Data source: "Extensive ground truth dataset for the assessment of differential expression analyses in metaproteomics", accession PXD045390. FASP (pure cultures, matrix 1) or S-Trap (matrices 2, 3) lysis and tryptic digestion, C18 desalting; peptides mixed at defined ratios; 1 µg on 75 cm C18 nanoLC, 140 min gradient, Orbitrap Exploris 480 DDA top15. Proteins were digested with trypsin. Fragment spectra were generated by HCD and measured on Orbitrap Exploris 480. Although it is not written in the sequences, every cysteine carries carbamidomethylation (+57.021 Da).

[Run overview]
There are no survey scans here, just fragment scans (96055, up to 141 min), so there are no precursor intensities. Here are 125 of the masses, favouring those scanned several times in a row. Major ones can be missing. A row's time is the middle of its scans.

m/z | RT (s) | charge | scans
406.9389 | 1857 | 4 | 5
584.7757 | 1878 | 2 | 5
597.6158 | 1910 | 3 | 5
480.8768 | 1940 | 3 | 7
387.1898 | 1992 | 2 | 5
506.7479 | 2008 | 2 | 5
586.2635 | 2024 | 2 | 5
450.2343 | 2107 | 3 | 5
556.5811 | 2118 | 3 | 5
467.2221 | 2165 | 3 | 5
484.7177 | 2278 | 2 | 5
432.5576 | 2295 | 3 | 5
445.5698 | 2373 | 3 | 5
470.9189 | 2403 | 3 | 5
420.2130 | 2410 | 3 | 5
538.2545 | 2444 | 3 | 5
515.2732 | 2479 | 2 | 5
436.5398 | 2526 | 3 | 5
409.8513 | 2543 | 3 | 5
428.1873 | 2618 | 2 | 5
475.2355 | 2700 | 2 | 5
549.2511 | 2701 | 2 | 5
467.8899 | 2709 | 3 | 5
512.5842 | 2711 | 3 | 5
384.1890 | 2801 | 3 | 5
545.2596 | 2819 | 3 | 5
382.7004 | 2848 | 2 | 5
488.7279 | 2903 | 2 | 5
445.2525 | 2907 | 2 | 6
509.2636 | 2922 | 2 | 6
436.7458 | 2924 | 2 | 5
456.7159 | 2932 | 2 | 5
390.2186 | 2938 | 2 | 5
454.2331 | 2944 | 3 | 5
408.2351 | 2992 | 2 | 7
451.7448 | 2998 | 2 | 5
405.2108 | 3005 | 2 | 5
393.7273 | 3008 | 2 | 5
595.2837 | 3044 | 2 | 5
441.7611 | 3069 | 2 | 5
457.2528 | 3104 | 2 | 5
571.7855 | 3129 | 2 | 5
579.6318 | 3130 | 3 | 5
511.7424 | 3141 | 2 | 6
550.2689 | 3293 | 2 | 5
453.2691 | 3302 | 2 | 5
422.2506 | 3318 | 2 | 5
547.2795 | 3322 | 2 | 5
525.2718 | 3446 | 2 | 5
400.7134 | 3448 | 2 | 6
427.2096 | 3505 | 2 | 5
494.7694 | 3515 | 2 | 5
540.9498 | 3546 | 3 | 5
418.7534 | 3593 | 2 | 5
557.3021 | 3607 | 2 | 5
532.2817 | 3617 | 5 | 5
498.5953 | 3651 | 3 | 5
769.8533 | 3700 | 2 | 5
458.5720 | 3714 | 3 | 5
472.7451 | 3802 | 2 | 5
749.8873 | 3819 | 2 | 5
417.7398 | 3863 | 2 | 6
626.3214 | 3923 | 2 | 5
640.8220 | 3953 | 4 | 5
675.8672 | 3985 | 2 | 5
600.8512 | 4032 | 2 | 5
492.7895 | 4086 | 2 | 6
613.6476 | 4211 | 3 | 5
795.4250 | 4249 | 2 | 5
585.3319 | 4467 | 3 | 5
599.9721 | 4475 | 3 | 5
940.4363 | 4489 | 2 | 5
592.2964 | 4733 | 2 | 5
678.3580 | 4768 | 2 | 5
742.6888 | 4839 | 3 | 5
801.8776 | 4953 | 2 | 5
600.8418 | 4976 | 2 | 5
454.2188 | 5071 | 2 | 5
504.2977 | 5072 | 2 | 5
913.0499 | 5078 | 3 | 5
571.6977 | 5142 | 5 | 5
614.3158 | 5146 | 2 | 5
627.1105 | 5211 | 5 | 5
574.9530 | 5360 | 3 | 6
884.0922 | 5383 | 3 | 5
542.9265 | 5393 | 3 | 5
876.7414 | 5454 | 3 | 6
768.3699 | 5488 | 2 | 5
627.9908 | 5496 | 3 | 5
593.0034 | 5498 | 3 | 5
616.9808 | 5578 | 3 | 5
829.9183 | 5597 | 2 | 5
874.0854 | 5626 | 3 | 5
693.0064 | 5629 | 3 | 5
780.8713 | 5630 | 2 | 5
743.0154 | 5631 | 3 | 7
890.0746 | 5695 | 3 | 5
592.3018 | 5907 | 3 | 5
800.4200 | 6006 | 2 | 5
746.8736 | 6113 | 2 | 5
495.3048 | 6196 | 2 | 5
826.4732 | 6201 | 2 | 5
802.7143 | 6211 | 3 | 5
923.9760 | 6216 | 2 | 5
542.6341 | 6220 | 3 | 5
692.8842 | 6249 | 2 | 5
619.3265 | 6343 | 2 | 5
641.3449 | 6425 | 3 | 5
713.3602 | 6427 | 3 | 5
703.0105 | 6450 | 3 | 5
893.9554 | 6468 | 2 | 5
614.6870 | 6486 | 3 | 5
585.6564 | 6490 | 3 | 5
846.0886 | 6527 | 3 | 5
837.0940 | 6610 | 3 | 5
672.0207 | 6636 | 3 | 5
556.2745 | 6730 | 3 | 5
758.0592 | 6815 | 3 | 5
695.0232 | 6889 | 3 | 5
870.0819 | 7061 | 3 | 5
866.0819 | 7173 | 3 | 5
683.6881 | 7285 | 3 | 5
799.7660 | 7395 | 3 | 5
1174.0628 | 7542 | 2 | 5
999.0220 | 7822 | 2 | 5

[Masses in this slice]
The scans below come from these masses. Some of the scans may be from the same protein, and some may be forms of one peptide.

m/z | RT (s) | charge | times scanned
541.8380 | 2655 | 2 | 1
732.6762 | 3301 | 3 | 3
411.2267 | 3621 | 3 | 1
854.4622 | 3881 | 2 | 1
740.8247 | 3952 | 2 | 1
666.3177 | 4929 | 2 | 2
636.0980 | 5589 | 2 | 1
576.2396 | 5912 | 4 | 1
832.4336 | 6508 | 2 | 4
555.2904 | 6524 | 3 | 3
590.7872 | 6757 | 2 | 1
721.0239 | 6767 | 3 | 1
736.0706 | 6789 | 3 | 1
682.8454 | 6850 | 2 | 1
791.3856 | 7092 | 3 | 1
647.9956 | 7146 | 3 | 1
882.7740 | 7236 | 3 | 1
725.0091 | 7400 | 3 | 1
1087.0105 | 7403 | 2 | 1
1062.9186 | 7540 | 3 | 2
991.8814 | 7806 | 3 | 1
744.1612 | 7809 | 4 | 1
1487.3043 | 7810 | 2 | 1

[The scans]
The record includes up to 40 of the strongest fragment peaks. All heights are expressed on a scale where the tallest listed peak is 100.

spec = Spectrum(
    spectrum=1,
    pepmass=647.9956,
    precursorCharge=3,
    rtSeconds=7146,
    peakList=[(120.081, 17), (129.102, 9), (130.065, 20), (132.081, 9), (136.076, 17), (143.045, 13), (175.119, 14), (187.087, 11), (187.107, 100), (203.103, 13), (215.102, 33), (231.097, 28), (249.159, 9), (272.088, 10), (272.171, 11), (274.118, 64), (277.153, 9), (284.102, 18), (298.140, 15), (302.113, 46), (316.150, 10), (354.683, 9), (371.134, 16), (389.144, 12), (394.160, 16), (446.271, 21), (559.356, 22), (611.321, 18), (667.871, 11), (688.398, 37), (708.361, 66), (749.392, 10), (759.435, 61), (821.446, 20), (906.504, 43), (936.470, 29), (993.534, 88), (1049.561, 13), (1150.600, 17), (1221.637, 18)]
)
Peptide candidates:
#1 DVTEYLATLDLPAHMPR (0.99)
Source protein: Glycolate oxidase iron-sulfur subunit (glcF, Q1MKZ2, Rhizobium johnstonii)
Peaks accounted for:
136.076,imm(Y)
175.119,y1
187.107,a2
203.103,TE-CO internal
215.102,b2
231.097,TE internal
249.159,YL-CO internal
272.171,y2
277.153,YL internal
298.140,b3-H2O
316.150,b3
354.683,y6^2
394.160,TEY internal
611.321,y11^2
667.871,y12^2
708.361,y6
749.392,y13^2
821.446,y7
936.470,y8
1049.561,y9
1150.600,y10
1221.637,y11
Apparently also in the isolation window: DWSFAEISALR, charge 2, m/z 647.82; its peaks: b2 302.113, b3 389.144, y4 446.271, y5 559.356, y6 688.398, y7 759.435, y8 906.504, y9 993.534

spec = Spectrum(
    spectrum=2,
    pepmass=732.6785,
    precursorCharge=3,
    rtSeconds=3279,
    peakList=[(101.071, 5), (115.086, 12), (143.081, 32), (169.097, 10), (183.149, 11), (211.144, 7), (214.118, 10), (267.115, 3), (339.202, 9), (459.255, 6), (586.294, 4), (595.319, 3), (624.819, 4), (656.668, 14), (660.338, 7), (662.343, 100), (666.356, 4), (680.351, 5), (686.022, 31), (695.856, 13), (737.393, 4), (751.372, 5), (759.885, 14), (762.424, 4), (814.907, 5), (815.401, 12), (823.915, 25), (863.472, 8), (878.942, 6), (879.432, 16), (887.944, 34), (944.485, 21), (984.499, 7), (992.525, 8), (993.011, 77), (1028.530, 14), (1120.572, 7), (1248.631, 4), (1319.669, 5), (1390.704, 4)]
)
Peptide candidates: unknown
Seems to contain ions of: AAAPLQQQAAQQETFRPQSK, charge 3, m/z 733.38; its peaks: b2 143.081, b3 214.118, y4 459.255, y6 762.424, y7 863.472, y9 1120.572, y10 1248.631, y11 1319.669, y12 1390.704

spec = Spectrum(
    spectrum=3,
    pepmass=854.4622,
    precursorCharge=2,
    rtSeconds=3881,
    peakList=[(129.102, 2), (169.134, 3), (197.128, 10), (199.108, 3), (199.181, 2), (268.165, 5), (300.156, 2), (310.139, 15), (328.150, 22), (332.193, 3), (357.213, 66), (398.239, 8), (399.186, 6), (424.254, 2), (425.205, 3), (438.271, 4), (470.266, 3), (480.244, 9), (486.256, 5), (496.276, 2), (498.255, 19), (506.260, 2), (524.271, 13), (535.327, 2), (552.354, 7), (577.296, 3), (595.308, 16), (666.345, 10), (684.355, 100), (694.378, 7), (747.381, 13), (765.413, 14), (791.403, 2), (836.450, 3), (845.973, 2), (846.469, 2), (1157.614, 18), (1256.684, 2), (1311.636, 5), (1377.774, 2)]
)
Peptide candidates: none found
Seems to contain ions of: KPVQVPAGITATVDGQK, charge 2, m/z 854.98; its peaks: y3 332.193, b5 552.354, y12 1157.614, y13 1256.684, b14 1377.774

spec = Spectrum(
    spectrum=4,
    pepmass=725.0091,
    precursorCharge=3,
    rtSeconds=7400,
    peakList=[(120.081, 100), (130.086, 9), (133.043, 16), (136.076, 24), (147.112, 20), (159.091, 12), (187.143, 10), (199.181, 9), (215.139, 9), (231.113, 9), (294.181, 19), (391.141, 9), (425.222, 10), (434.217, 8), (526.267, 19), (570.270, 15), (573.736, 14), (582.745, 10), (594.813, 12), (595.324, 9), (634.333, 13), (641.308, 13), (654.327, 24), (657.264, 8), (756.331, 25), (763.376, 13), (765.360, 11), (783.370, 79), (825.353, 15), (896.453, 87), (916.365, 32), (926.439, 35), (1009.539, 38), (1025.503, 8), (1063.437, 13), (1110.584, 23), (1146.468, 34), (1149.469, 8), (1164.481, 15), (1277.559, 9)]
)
Peptide candidates:
#1 VPQNMADCFTLIEQTMFK (0.95)
Source protein: Glutathione S-transferase (gstB, Q1MJT0, Rhizobium johnstonii)
Peaks accounted for:
120.081,imm(F)
130.086,y1-NH3
133.043,imm(C(cam))
147.112,y1
187.143,TL-CO internal
215.139,TL internal
294.181,y2
425.222,y3
526.267,y4
570.270,b5
641.308,b6
654.327,y5
657.264,PQNMAD internal
756.331,b7
765.360,y6-H2O
783.370,y6
896.453,y7
916.365,b8
1009.539,y8
1063.437,b9
1110.584,y9
1146.468,b10-H2O
1164.481,b10
1277.559,b11

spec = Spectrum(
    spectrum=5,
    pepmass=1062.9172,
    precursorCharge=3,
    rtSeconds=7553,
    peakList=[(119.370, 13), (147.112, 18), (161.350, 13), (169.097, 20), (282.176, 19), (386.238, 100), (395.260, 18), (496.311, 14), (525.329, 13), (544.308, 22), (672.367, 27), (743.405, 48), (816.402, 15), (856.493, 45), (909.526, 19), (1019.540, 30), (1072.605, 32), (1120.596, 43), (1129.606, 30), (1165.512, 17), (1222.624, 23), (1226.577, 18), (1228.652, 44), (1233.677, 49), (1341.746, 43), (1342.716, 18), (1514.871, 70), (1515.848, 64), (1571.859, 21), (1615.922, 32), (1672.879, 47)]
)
Peptide candidates:
#1 GRVPALVTDYGVLTETPAILTYIAQSAPAAK (0.99)
Source protein: Glutathione S-transferase (gstB, Q1MJT0, Rhizobium johnstonii)
Peaks accounted for:
147.112,y1
169.097,PA internal
386.238,y4
496.311,PAILT internal
544.308,y6
672.367,y7
743.405,y8
856.493,y9
909.526,b9
1019.540,y10
1120.596,y11
1129.606,b11
1228.652,b12
1233.677,y12
1341.746,b13
1514.871,y15
1571.859,b15
1615.922,y16
1672.879,b16

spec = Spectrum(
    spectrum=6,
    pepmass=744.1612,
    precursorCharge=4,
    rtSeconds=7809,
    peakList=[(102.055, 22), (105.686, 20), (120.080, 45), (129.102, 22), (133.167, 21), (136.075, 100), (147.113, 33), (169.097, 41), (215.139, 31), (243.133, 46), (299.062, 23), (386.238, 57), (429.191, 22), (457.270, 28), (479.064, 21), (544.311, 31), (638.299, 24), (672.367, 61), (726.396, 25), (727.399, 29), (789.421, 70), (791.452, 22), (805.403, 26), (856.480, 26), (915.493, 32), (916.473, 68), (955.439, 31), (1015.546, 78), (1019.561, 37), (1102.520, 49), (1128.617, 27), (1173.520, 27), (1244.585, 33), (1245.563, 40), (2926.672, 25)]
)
Compared with scan 5, the neutral mass is about 213.11 Da lighter. The peaks in common include scan 5's y1, y4, y6, y7, y9 and y10. Moved by the same mass: scan 5's b11 to 916.473 (b9 here), b12 to 1015.546 (b10 here), b13 to 1128.617 (b11 here).
Peptide candidates:
#1 VPALVTDYGVLTETPAILTYIAQSAPAAK (0.90)
Source protein: Glutathione S-transferase (gstB, Q1MJT0, Rhizobium johnstonii)
Peaks accounted for:
102.055,imm(E)
129.102,y1-H2O
136.075,imm(Y)
147.113,y1
169.097,PA internal
215.139,LT internal
386.238,y4
457.270,y5
544.311,y6
672.367,y7
856.480,y9
916.473,b9
1015.546,b10
1019.561,y10
1128.617,b11

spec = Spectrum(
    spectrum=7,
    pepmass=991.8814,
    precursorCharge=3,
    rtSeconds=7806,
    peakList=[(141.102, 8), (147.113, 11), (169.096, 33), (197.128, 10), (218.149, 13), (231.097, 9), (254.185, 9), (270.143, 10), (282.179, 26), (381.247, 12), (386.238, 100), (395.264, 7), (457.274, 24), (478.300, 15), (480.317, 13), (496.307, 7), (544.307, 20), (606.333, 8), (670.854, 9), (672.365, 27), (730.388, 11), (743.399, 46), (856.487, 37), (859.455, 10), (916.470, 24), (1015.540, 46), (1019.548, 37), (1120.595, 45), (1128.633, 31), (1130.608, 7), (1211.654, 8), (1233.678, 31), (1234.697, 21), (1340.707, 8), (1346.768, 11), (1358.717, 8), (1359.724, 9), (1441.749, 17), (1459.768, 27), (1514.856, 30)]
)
Same neutral mass as scan 6, at another charge and at about the same time. Recurring here: scan 6's b11, y1, y4, y5, y6, y7, y9 and y10.
Peptide candidates:
#1 VPALVTDYGVLTETPAILTYIAQSAPAAK (0.99)
Source protein: Glutathione S-transferase (gstB, Q1MJT0, Rhizobium johnstonii)
Peaks accounted for:
141.102,PA-CO internal
147.113,y1
169.096,PA internal
197.128,b2
218.149,y2
231.097,TE internal
270.143,TPA internal
282.179,PAL internal
381.247,b4
386.238,y4
395.264,PAIL internal
457.274,y5
480.317,b5
544.307,y6
672.365,y7
743.399,y8
856.487,y9
859.455,b8
916.470,b9
1015.540,b10
1019.548,y10
1120.595,y11
1128.633,b11
1130.608,y22-H2O^2
1211.654,b12-H2O
1233.678,y12
1340.707,b13-H2O
1346.768,y13
1358.717,b13
1359.724,b13 13C
1441.749,b14-H2O
1459.768,b14
1514.856,y15

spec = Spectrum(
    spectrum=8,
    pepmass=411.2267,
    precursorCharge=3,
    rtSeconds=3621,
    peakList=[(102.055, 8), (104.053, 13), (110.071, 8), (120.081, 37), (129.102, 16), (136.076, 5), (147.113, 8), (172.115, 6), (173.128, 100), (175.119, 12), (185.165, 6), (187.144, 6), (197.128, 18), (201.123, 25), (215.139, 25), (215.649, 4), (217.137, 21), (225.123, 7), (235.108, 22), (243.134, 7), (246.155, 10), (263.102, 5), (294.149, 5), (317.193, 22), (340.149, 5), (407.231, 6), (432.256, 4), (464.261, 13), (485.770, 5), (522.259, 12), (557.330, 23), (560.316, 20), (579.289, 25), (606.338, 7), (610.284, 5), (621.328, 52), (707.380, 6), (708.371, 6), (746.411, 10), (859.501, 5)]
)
Peptide candidates:
#1 TVGDLGVSEARK (0.75)
#2 something unlisted (0.25)
Source protein: Aldo/keto reductase (GR257_09440, A0A7K3VD94, Rhizobium leguminosarum), if the peptide is right
Peaks accounted for:
102.055,imm(E)
129.102,y1-H2O
147.113,y1
173.128,a2
201.123,b2
746.411,y7
859.501,y8

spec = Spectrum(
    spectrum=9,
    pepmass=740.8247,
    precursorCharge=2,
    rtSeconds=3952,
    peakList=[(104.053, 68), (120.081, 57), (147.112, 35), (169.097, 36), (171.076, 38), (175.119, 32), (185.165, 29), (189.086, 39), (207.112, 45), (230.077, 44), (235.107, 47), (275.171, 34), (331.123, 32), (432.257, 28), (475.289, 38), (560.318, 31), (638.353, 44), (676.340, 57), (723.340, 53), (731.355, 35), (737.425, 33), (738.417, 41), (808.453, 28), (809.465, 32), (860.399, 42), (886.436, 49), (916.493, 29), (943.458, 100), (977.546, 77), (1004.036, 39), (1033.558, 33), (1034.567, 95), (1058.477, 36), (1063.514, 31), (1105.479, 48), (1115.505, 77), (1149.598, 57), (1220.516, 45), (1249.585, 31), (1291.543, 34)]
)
Peptide candidates:
#1 FSMGDGPNDQGLSR (0.99)
Source protein: Aldo/keto reductase (GR257_09440, A0A7K3VD94, Rhizobium leguminosarum)
Peaks accounted for:
104.053,imm(M)
120.081,imm(F)
175.119,y1
207.112,a2
230.077,GDG internal
235.107,b2
432.257,y4
560.318,y5
886.436,y8
943.458,y9
1058.477,y10
1115.505,y11

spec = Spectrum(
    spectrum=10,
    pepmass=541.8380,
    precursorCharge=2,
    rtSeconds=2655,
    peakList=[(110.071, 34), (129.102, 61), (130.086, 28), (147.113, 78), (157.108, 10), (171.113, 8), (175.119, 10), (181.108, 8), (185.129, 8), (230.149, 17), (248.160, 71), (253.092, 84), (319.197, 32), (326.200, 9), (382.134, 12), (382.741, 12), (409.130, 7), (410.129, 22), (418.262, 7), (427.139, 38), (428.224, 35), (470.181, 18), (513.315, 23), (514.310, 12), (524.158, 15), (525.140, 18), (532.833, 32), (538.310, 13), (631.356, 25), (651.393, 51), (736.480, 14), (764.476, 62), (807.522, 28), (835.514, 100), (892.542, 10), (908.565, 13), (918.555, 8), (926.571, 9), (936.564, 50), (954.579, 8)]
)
Peptide candidates:
#1 RPQGVLLATK (0.99)
Source protein: Aldo/keto reductase (GR257_09440, A0A7K3VD94, Rhizobium leguminosarum)
Peaks accounted for:
129.102,y1-H2O
130.086,y1-NH3
147.113,y1
185.129,LA internal
230.149,y2-H2O
248.160,y2
319.197,y3
326.200,b6^2
382.741,b7^2
418.262,b8^2
532.833,p-H2O^2
538.310,b5
651.393,b6
736.480,a7
764.476,b7
807.522,a8
835.514,b8
908.565,a9
918.555,b9-H2O
926.571,y9
936.564,b9

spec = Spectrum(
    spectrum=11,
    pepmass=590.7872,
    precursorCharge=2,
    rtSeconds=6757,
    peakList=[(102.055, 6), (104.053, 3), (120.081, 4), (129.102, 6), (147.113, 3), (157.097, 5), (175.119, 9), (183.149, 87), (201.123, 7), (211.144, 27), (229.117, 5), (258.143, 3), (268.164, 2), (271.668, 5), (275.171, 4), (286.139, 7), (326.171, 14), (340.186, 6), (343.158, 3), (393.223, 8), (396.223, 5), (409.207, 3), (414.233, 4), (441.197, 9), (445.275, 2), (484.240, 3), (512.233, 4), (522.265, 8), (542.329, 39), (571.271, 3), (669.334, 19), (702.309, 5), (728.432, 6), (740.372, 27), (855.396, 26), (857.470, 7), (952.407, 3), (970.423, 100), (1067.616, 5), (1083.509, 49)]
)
Peptide candidates:
#1 PLDDAFEFAR (0.99)
Source protein: Glutathione S-transferase (gstB, Q1MJT0, Rhizobium johnstonii)
Peaks accounted for:
102.055,imm(E)
120.081,imm(F)
175.119,y1
183.149,a2
201.123,LD-CO internal
211.144,b2
229.117,LD internal
326.171,b3
393.223,y3
441.197,b4
484.240,a5
512.233,b5
522.265,y4
669.334,y5
740.372,y6
855.396,y7
952.407,y8-H2O
970.423,y8
1083.509,y9

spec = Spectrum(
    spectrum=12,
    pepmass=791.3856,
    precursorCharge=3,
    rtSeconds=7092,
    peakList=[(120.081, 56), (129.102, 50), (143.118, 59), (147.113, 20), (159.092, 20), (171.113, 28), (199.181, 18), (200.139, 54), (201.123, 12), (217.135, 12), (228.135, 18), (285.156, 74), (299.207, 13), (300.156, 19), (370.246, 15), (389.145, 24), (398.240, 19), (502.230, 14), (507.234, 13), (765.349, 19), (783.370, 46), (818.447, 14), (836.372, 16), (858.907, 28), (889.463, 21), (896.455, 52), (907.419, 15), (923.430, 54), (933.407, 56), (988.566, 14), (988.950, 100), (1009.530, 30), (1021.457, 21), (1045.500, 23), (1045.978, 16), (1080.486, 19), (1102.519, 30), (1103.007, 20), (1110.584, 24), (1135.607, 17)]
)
Against scan 4, this peptide measures about 199.13 Da heavier. Shared peaks include that scan's y1, y6, y7, y8 and y9.
Peptide candidates:
#1 AKVPQNMADCFTLIEQTMFK (0.90)
Source protein: Glutathione S-transferase (gstB, Q1MJT0, Rhizobium johnstonii)
Peaks accounted for:
120.081,imm(F)
129.102,y1-H2O
147.113,y1
200.139,b2
299.207,b3
783.370,y6
896.455,y7
988.950,y16^2
1009.530,y8
1110.584,y9

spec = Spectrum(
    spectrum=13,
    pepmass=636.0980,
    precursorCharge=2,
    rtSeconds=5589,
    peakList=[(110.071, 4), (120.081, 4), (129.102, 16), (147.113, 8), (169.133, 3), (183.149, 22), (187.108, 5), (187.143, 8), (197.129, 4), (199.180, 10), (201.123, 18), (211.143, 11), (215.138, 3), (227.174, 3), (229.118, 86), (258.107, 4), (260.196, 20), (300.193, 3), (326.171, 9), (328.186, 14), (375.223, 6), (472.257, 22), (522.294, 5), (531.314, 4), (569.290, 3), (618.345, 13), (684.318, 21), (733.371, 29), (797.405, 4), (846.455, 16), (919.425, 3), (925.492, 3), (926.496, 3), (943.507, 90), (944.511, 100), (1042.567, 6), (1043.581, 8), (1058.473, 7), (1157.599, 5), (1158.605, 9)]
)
Peptide candidates: no peptide assigned
Seems to contain ions of: IDVPIDSGVDLK, charge 2, m/z 635.85; its peaks: y1 147.113, b2 229.118, y2 260.196, b3 328.186, y3 375.223, y5 531.314, y6 618.345, y7 733.371, b8 797.405, y8 846.455, y9 943.507, y11 1157.599

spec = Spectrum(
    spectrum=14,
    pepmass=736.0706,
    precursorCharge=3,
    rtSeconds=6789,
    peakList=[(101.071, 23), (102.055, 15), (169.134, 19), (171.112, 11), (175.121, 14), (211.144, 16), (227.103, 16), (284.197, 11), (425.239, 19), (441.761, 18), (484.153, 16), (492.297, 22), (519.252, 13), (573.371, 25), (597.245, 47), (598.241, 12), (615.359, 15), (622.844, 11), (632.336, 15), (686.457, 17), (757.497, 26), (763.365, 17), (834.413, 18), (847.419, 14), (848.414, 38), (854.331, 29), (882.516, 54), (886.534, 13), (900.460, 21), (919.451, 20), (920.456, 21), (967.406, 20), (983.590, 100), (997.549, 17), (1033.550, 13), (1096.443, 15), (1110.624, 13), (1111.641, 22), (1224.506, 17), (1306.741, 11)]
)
Peptide candidates:
#1 VAILSGCAQPVLDPGINAAAIR (0.90)
Source protein: Glycolate oxidase iron-sulfur subunit (glcF, Q1MKZ2, Rhizobium johnstonii)
Peaks accounted for:
101.071,imm(Q)
171.112,b2
175.121,y1
284.197,b3
425.239,PVLD internal
441.761,y9^2
615.359,y6
882.516,y9
900.460,b9
997.549,y10
1110.624,y11
1306.741,y13

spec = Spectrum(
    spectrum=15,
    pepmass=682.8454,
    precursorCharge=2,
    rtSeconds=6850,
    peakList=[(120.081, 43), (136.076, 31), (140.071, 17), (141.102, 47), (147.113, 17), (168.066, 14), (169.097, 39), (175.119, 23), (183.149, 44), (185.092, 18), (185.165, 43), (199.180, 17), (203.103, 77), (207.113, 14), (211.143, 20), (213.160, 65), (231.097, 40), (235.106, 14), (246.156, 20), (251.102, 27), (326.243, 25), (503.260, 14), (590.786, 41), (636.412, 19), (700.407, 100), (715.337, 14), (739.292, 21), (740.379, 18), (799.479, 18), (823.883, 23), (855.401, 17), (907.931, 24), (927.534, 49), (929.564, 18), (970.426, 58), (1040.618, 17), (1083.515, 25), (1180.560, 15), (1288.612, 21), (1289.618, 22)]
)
Relative to scan 11, the neutral mass is about 184.12 Da heavier. The peaks in common include scan 11's y1, y6, y7, y8 and y9.
Peptide candidates:
#1 LAPLDDAFEFAR (0.99)
Source protein: Glutathione S-transferase (gstB, Q1MJT0, Rhizobium johnstonii)
Peaks accounted for:
120.081,imm(F)
175.119,y1
246.156,y2
590.786,y10^2
740.379,y6
855.401,y7
970.426,y8
1083.515,y9
1180.560,y10
Apparently also in the isolation window: LVIIGAVPPLM[+15.9949]VK, charge 2, m/z 683.43; its peaks: y1 147.113, b2 213.160, b3 326.243, y6 700.407, y7 799.479, y9 927.534, y10 1040.618

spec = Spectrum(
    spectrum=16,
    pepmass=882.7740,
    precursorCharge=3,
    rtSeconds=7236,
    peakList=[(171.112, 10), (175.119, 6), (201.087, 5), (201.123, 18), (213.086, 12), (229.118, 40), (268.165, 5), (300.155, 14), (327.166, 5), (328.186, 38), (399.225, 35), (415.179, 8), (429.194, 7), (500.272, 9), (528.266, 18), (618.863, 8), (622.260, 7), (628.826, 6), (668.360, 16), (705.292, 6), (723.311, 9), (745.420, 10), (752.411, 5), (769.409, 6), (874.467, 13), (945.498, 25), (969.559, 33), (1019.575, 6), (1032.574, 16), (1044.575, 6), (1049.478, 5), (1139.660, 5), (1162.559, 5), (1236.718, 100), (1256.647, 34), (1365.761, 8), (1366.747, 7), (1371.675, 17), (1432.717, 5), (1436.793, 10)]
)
Peptide candidates:
#1 MQTNFTPTQLLDPDVAESEQILR (0.99)
Source protein: Glycolate oxidase iron-sulfur subunit (glcF, Q1MKZ2, Rhizobium johnstonii)
Peaks accounted for:
175.119,y1
300.155,TPT internal
327.166,PTQ internal
622.260,b5
628.826,y11^2
668.360,PTQLLD internal
705.292,b6-H2O
723.311,b6
745.420,y6
874.467,y7
945.498,y8
1044.575,y9
1049.478,b9
1162.559,b10
1256.647,y11
1371.675,y12
Apparently also in the isolation window: DIVAEPGLPIEIEAVAK, charge 2, m/z 882.50; its peaks: b2 229.118, b3 328.186, b4 399.225, b5 528.266, y9 969.559, y11 1139.660, y12 1236.718, y13 1365.761, y14 1436.793

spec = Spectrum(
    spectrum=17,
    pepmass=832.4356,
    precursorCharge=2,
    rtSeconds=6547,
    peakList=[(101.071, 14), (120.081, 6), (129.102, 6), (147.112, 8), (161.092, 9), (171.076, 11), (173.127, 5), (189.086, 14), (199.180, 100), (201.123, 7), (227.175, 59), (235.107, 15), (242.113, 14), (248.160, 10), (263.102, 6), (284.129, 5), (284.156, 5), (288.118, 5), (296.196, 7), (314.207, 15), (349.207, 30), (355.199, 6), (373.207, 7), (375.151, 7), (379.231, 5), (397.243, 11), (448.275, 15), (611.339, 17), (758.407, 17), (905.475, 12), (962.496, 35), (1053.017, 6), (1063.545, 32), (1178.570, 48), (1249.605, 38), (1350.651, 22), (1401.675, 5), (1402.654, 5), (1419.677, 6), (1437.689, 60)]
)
Peptide candidates:
#1 LLSTADTGFFYVTTK (0.99)
Source protein: Large ribosomal subunit protein bL33 (rpmG, Q1MII4, Rhizobium johnstonii)
Peaks accounted for:
120.081,imm(F)
129.102,y1-H2O
147.112,y1
161.092,ST-CO internal
171.076,ST-H2O internal
173.127,LS-CO internal
189.086,ST internal
199.180,a2
201.123,LS internal
227.175,b2
248.160,y2
288.118,TAD internal
296.196,b3-H2O
314.207,b3
349.207,y3
373.207,LSTA internal
375.151,STAD internal
397.243,b4-H2O
448.275,y4
611.339,y5
758.407,y6
905.475,y7
962.496,y8
1063.545,y9
1178.570,y10
1249.605,y11
1350.651,y12
1419.677,y13-H2O
1437.689,y13

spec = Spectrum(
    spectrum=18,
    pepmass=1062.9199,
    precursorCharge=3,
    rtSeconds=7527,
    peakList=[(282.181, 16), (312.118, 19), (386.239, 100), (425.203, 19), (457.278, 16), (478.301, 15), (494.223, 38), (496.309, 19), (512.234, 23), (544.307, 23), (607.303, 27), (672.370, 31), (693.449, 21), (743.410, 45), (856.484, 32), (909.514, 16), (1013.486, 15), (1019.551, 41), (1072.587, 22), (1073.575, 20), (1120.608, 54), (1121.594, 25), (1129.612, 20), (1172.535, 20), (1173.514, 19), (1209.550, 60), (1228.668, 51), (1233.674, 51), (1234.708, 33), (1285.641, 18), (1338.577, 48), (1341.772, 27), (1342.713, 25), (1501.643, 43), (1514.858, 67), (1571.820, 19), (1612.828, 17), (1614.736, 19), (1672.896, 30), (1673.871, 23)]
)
Same precursor as scan 5 and at about the same time. The peaks in common include that scan's y6, y7, y8, y9, y10, y11, y12 and y15.
Peptide candidates:
#1 GRVPALVTDYGVLTETPAILTYIAQSAPAAK (0.99)
Source protein: Glutathione S-transferase (gstB, Q1MJT0, Rhizobium johnstonii)
Peaks accounted for:
282.181,PAL internal
386.239,y4
457.278,y5
544.307,y6
672.370,y7
693.449,b7
743.410,y8
856.484,y9
909.514,b9
1019.551,y10
1072.587,b10
1120.608,y11
1129.612,b11
1228.668,b12
1233.674,y12
1341.772,b13
1514.858,y15
1571.820,b15
1672.896,b16

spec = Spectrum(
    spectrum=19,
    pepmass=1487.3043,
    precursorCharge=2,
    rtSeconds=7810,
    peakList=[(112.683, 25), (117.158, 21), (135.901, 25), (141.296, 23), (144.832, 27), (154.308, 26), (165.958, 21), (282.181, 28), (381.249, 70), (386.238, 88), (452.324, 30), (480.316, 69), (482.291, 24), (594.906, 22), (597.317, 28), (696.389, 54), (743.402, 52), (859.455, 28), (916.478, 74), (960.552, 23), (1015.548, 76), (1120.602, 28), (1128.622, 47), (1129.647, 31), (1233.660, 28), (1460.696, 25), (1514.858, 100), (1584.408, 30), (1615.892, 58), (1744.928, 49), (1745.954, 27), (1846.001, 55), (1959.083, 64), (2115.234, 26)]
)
The same neutral mass as scan 6, at another charge and at about the same time. The peaks in common include scan 6's b9, b10, b11 and y4.
Peptide candidates:
#1 VPALVTDYGVLTETPAILTYIAQSAPAAK (0.99)
Source protein: Glutathione S-transferase (gstB, Q1MJT0, Rhizobium johnstonii)
Peaks accounted for:
282.181,PAL internal
381.249,b4
386.238,y4
452.324,a5
480.316,b5
696.389,b7
743.402,y8
859.455,b8
916.478,b9
1015.548,b10
1120.602,y11
1128.622,b11
1233.660,y12
1514.858,y15
1615.892,y16
1744.928,y17
1846.001,y18
1959.083,y19

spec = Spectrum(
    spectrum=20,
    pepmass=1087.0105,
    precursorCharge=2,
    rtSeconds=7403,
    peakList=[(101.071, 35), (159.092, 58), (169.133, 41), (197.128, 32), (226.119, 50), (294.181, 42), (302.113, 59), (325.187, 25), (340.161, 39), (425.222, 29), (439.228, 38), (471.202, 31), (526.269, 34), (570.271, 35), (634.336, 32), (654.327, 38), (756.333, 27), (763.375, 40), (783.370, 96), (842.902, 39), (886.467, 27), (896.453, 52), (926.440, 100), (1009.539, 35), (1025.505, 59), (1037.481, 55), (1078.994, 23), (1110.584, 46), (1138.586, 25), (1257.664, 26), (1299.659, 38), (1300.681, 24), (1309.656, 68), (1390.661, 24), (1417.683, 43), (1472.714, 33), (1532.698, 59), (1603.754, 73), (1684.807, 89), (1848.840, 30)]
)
Same neutral mass as scan 4, in a different charge state and at about the same time. The peaks in common include scan 4's y2, y3, y4, y5, y6, y7, y8 and y9.
Peptide candidates:
#1 VPQNMADCFTLIEQTMFK (0.99)
Source protein: Glutathione S-transferase (gstB, Q1MJT0, Rhizobium johnstonii)
Peaks accounted for:
101.071,imm(Q)
169.133,a2
197.128,b2
226.119,PQ internal
294.181,y2
325.187,b3
340.161,PQN internal
425.222,y3
439.228,b4
471.202,PQNM internal
526.269,y4
570.271,b5
654.327,y5
756.333,b7
783.370,y6
896.453,y7
1009.539,y8
1037.481,y17^2
1110.584,y9
1257.664,y10
1390.661,b12
1417.683,y11
1532.698,y12
1603.754,y13
1848.840,y15
Apparently also in the isolation window: GMWDPDYGNLVYESLMQR, charge 2, m/z 1087.50; its peaks: y5 634.336, y6 763.375, y7 926.440, y8 1025.505, y9 1138.586, y11 1309.656, y12 1472.714, y14 1684.807

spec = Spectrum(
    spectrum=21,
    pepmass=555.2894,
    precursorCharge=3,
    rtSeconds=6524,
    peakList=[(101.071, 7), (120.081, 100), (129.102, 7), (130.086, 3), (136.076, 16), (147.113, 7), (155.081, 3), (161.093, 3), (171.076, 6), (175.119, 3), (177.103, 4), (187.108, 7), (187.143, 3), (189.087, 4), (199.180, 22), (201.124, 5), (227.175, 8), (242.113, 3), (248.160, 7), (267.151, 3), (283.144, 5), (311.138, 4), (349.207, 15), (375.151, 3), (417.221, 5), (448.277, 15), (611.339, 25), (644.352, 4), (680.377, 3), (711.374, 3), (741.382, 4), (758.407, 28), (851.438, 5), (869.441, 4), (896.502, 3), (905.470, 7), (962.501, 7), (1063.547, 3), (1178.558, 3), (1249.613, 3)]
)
Same neutral mass as scan 17, at another charge and at about the same time. The peaks in common include that scan's y4, y5, y6, y7, y8, y9, y10 and y11.
Peptide candidates:
#1 LLSTADTGFFYVTTK (0.99)
Source protein: Large ribosomal subunit protein bL33 (rpmG, Q1MII4, Rhizobium johnstonii)
Peaks accounted for:
120.081,imm(F)
129.102,y1-H2O
130.086,y1-NH3
136.076,imm(Y)
147.113,y1
161.093,ST-CO internal
171.076,ST-H2O internal
189.087,ST internal
199.180,a2
201.124,LS internal
227.175,b2
248.160,y2
283.144,FY-CO internal
311.138,FY internal
349.207,y3
375.151,STAD internal
448.277,y4
611.339,y5
741.382,b8-H2O
758.407,y6
905.470,y7
962.501,y8
1063.547,y9
1178.558,y10
1249.613,y11

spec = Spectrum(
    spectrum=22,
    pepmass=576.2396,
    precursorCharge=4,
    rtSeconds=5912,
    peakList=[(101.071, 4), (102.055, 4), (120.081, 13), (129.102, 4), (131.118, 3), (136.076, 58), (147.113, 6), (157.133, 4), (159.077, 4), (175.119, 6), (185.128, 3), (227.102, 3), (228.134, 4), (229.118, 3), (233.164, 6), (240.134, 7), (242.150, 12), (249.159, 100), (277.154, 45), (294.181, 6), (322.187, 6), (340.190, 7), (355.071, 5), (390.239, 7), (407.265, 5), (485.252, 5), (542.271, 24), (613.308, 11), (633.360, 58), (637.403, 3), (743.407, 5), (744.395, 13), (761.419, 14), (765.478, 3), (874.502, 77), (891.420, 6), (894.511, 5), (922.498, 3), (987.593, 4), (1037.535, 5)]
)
Peptide candidates: unidentified
Seems to contain ions of: YILQPEIFK, charge 2, m/z 575.83; its peaks: y1 147.113, b2 277.154, y2 294.181, b3 390.239, y3 407.265, y5 633.360, b6 744.395, y6 761.419, y7 874.502, y8 987.593

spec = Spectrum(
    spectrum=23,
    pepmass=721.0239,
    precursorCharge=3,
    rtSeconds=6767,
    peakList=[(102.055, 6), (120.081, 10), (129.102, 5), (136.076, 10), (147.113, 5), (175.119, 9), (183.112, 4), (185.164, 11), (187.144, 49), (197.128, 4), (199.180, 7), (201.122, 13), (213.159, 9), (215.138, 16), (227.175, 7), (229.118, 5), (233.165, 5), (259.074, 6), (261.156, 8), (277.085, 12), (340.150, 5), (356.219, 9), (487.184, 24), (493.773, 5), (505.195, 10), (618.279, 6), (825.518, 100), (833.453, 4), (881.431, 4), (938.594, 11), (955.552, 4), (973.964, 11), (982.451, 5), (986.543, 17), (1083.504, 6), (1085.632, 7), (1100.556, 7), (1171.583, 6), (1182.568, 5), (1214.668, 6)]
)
Peptide candidates:
#1 TLGEFDDVINSHLPTAFER (0.60)
#2 something unlisted (0.40)
Source protein: Uncharacterized protein (RL1934, Q1MHY3, Rhizobium johnstonii), if the peptide is right
Peaks accounted for:
102.055,imm(E)
120.081,imm(F)
175.119,y1
187.144,a2
197.128,b2-H2O
215.138,b2
833.453,y7
973.964,y17^2
1171.583,y10
Apparently also in the isolation window: EVEM[+15.9949]IPLEIVVR, charge 2, m/z 721.90; its peaks: b2 229.118, b4 505.195, b5 618.279, y7 825.518, y9 1085.632

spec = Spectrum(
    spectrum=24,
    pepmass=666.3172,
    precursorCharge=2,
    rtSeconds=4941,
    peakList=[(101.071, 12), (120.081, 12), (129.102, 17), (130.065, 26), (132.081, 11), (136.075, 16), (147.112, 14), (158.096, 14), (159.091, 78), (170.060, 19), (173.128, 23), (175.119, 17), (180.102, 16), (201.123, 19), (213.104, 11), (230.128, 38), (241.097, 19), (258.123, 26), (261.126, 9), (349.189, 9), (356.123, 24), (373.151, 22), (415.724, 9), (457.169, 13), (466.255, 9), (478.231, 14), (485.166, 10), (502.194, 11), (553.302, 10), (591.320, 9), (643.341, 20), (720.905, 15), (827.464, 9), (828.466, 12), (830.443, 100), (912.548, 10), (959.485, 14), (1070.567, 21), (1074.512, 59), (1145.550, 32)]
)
Peptide candidates:
#1 WADEPAAIEAMK (0.99)
Source protein: Glutathione S-transferase (gstB, Q1MJT0, Rhizobium johnstonii)
Peaks accounted for:
129.102,y1-H2O
147.112,y1
159.091,imm(W)
230.128,a2
258.123,b2
261.126,y2-NH3
349.189,y3
373.151,b3
415.724,y8^2
478.231,y4
502.194,b4
591.320,y5
830.443,y8
959.485,y9
1074.512,y10
1145.550,y11

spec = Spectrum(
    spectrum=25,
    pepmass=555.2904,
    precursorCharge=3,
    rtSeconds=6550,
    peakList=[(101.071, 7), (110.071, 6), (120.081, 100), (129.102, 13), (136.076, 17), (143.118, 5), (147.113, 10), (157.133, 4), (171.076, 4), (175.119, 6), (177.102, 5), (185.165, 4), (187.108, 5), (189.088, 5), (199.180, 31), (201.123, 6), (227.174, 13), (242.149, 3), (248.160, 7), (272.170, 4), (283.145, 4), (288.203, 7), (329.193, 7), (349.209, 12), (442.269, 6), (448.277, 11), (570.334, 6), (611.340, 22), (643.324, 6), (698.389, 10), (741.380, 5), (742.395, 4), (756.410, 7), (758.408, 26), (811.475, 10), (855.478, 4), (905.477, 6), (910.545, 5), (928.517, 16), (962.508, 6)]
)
The same precursor as scan 21 and at about the same time. Shared peaks include that scan's b2, y1, y2, y3, y4, y5, y6 and y7.
Peptide candidates:
#1 LLSTADTGFFYVTTK (0.99)
Source protein: Large ribosomal subunit protein bL33 (rpmG, Q1MII4, Rhizobium johnstonii)
Peaks accounted for:
120.081,imm(F)
129.102,y1-H2O
136.076,imm(Y)
147.113,y1
171.076,ST-H2O internal
189.088,ST internal
199.180,a2
201.123,LS internal
227.174,b2
248.160,y2
349.209,y3
448.277,y4
611.340,y5
741.380,b8-H2O
758.408,y6
905.477,y7

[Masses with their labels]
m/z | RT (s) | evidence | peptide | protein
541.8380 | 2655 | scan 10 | RPQGVLLATK | Aldo/keto reductase (A0A7K3VD94)
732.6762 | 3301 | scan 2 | unknown | -
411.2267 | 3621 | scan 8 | TVGDLGVSEARK (uncertain) | Aldo/keto reductase (A0A7K3VD94), if the peptide is right
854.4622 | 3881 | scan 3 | unknown | -
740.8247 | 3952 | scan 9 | FSMGDGPNDQGLSR | Aldo/keto reductase (A0A7K3VD94)
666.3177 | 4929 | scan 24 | WADEPAAIEAMK | gstB
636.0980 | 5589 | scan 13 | unknown | -
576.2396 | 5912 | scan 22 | unknown | -
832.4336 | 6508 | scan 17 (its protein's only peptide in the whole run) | LLSTADTGFFYVTTK | rpmG (rests on one peptide)
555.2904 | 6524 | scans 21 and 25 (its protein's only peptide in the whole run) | LLSTADTGFFYVTTK | rpmG (rests on one peptide)
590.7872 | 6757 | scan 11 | PLDDAFEFAR | gstB
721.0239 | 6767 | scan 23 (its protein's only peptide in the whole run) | TLGEFDDVINSHLPTAFER (uncertain) | Uncharacterized protein (Q1MHY3), if the peptide is right (rests on one peptide)
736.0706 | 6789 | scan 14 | VAILSGCAQPVLDPGINAAAIR | glcF
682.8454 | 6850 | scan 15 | LAPLDDAFEFAR | gstB
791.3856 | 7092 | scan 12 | AKVPQNMADCFTLIEQTMFK | gstB
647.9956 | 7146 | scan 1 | DVTEYLATLDLPAHMPR | glcF
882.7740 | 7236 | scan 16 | MQTNFTPTQLLDPDVAESEQILR | glcF
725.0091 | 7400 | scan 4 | VPQNMADCFTLIEQTMFK | gstB
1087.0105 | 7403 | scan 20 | VPQNMADCFTLIEQTMFK | gstB
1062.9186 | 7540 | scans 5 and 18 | GRVPALVTDYGVLTETPAILTYIAQSAPAAK | gstB
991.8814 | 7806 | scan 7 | VPALVTDYGVLTETPAILTYIAQSAPAAK | gstB
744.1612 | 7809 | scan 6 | VPALVTDYGVLTETPAILTYIAQSAPAAK | gstB
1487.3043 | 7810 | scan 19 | VPALVTDYGVLTETPAILTYIAQSAPAAK | gstB

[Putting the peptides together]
- Scans 1, 14 and 16: 3 peptides of Glycolate oxidase iron-sulfur subunit (glcF, Q1MKZ2, Rhizobium johnstonii). These scans cover residues 1-23, 188-209 and 300-316 of its 436 residues.
- Scans 4, 5, 6, 7, 11, 12, 15, 18, 19, 20 and 24: 7 peptides of Glutathione S-transferase (gstB, Q1MJT0, Rhizobium johnstonii). These scans cover residues 50-92 and 117-148 of its 206 residues.
- Scans 9 and 10: 2 peptides of Aldo/keto reductase (GR257_09440, A0A7K3VD94, Rhizobium leguminosarum). These scans cover residues 78-87 and 90-103 of its 352 residues. Scan 8 may belong here too.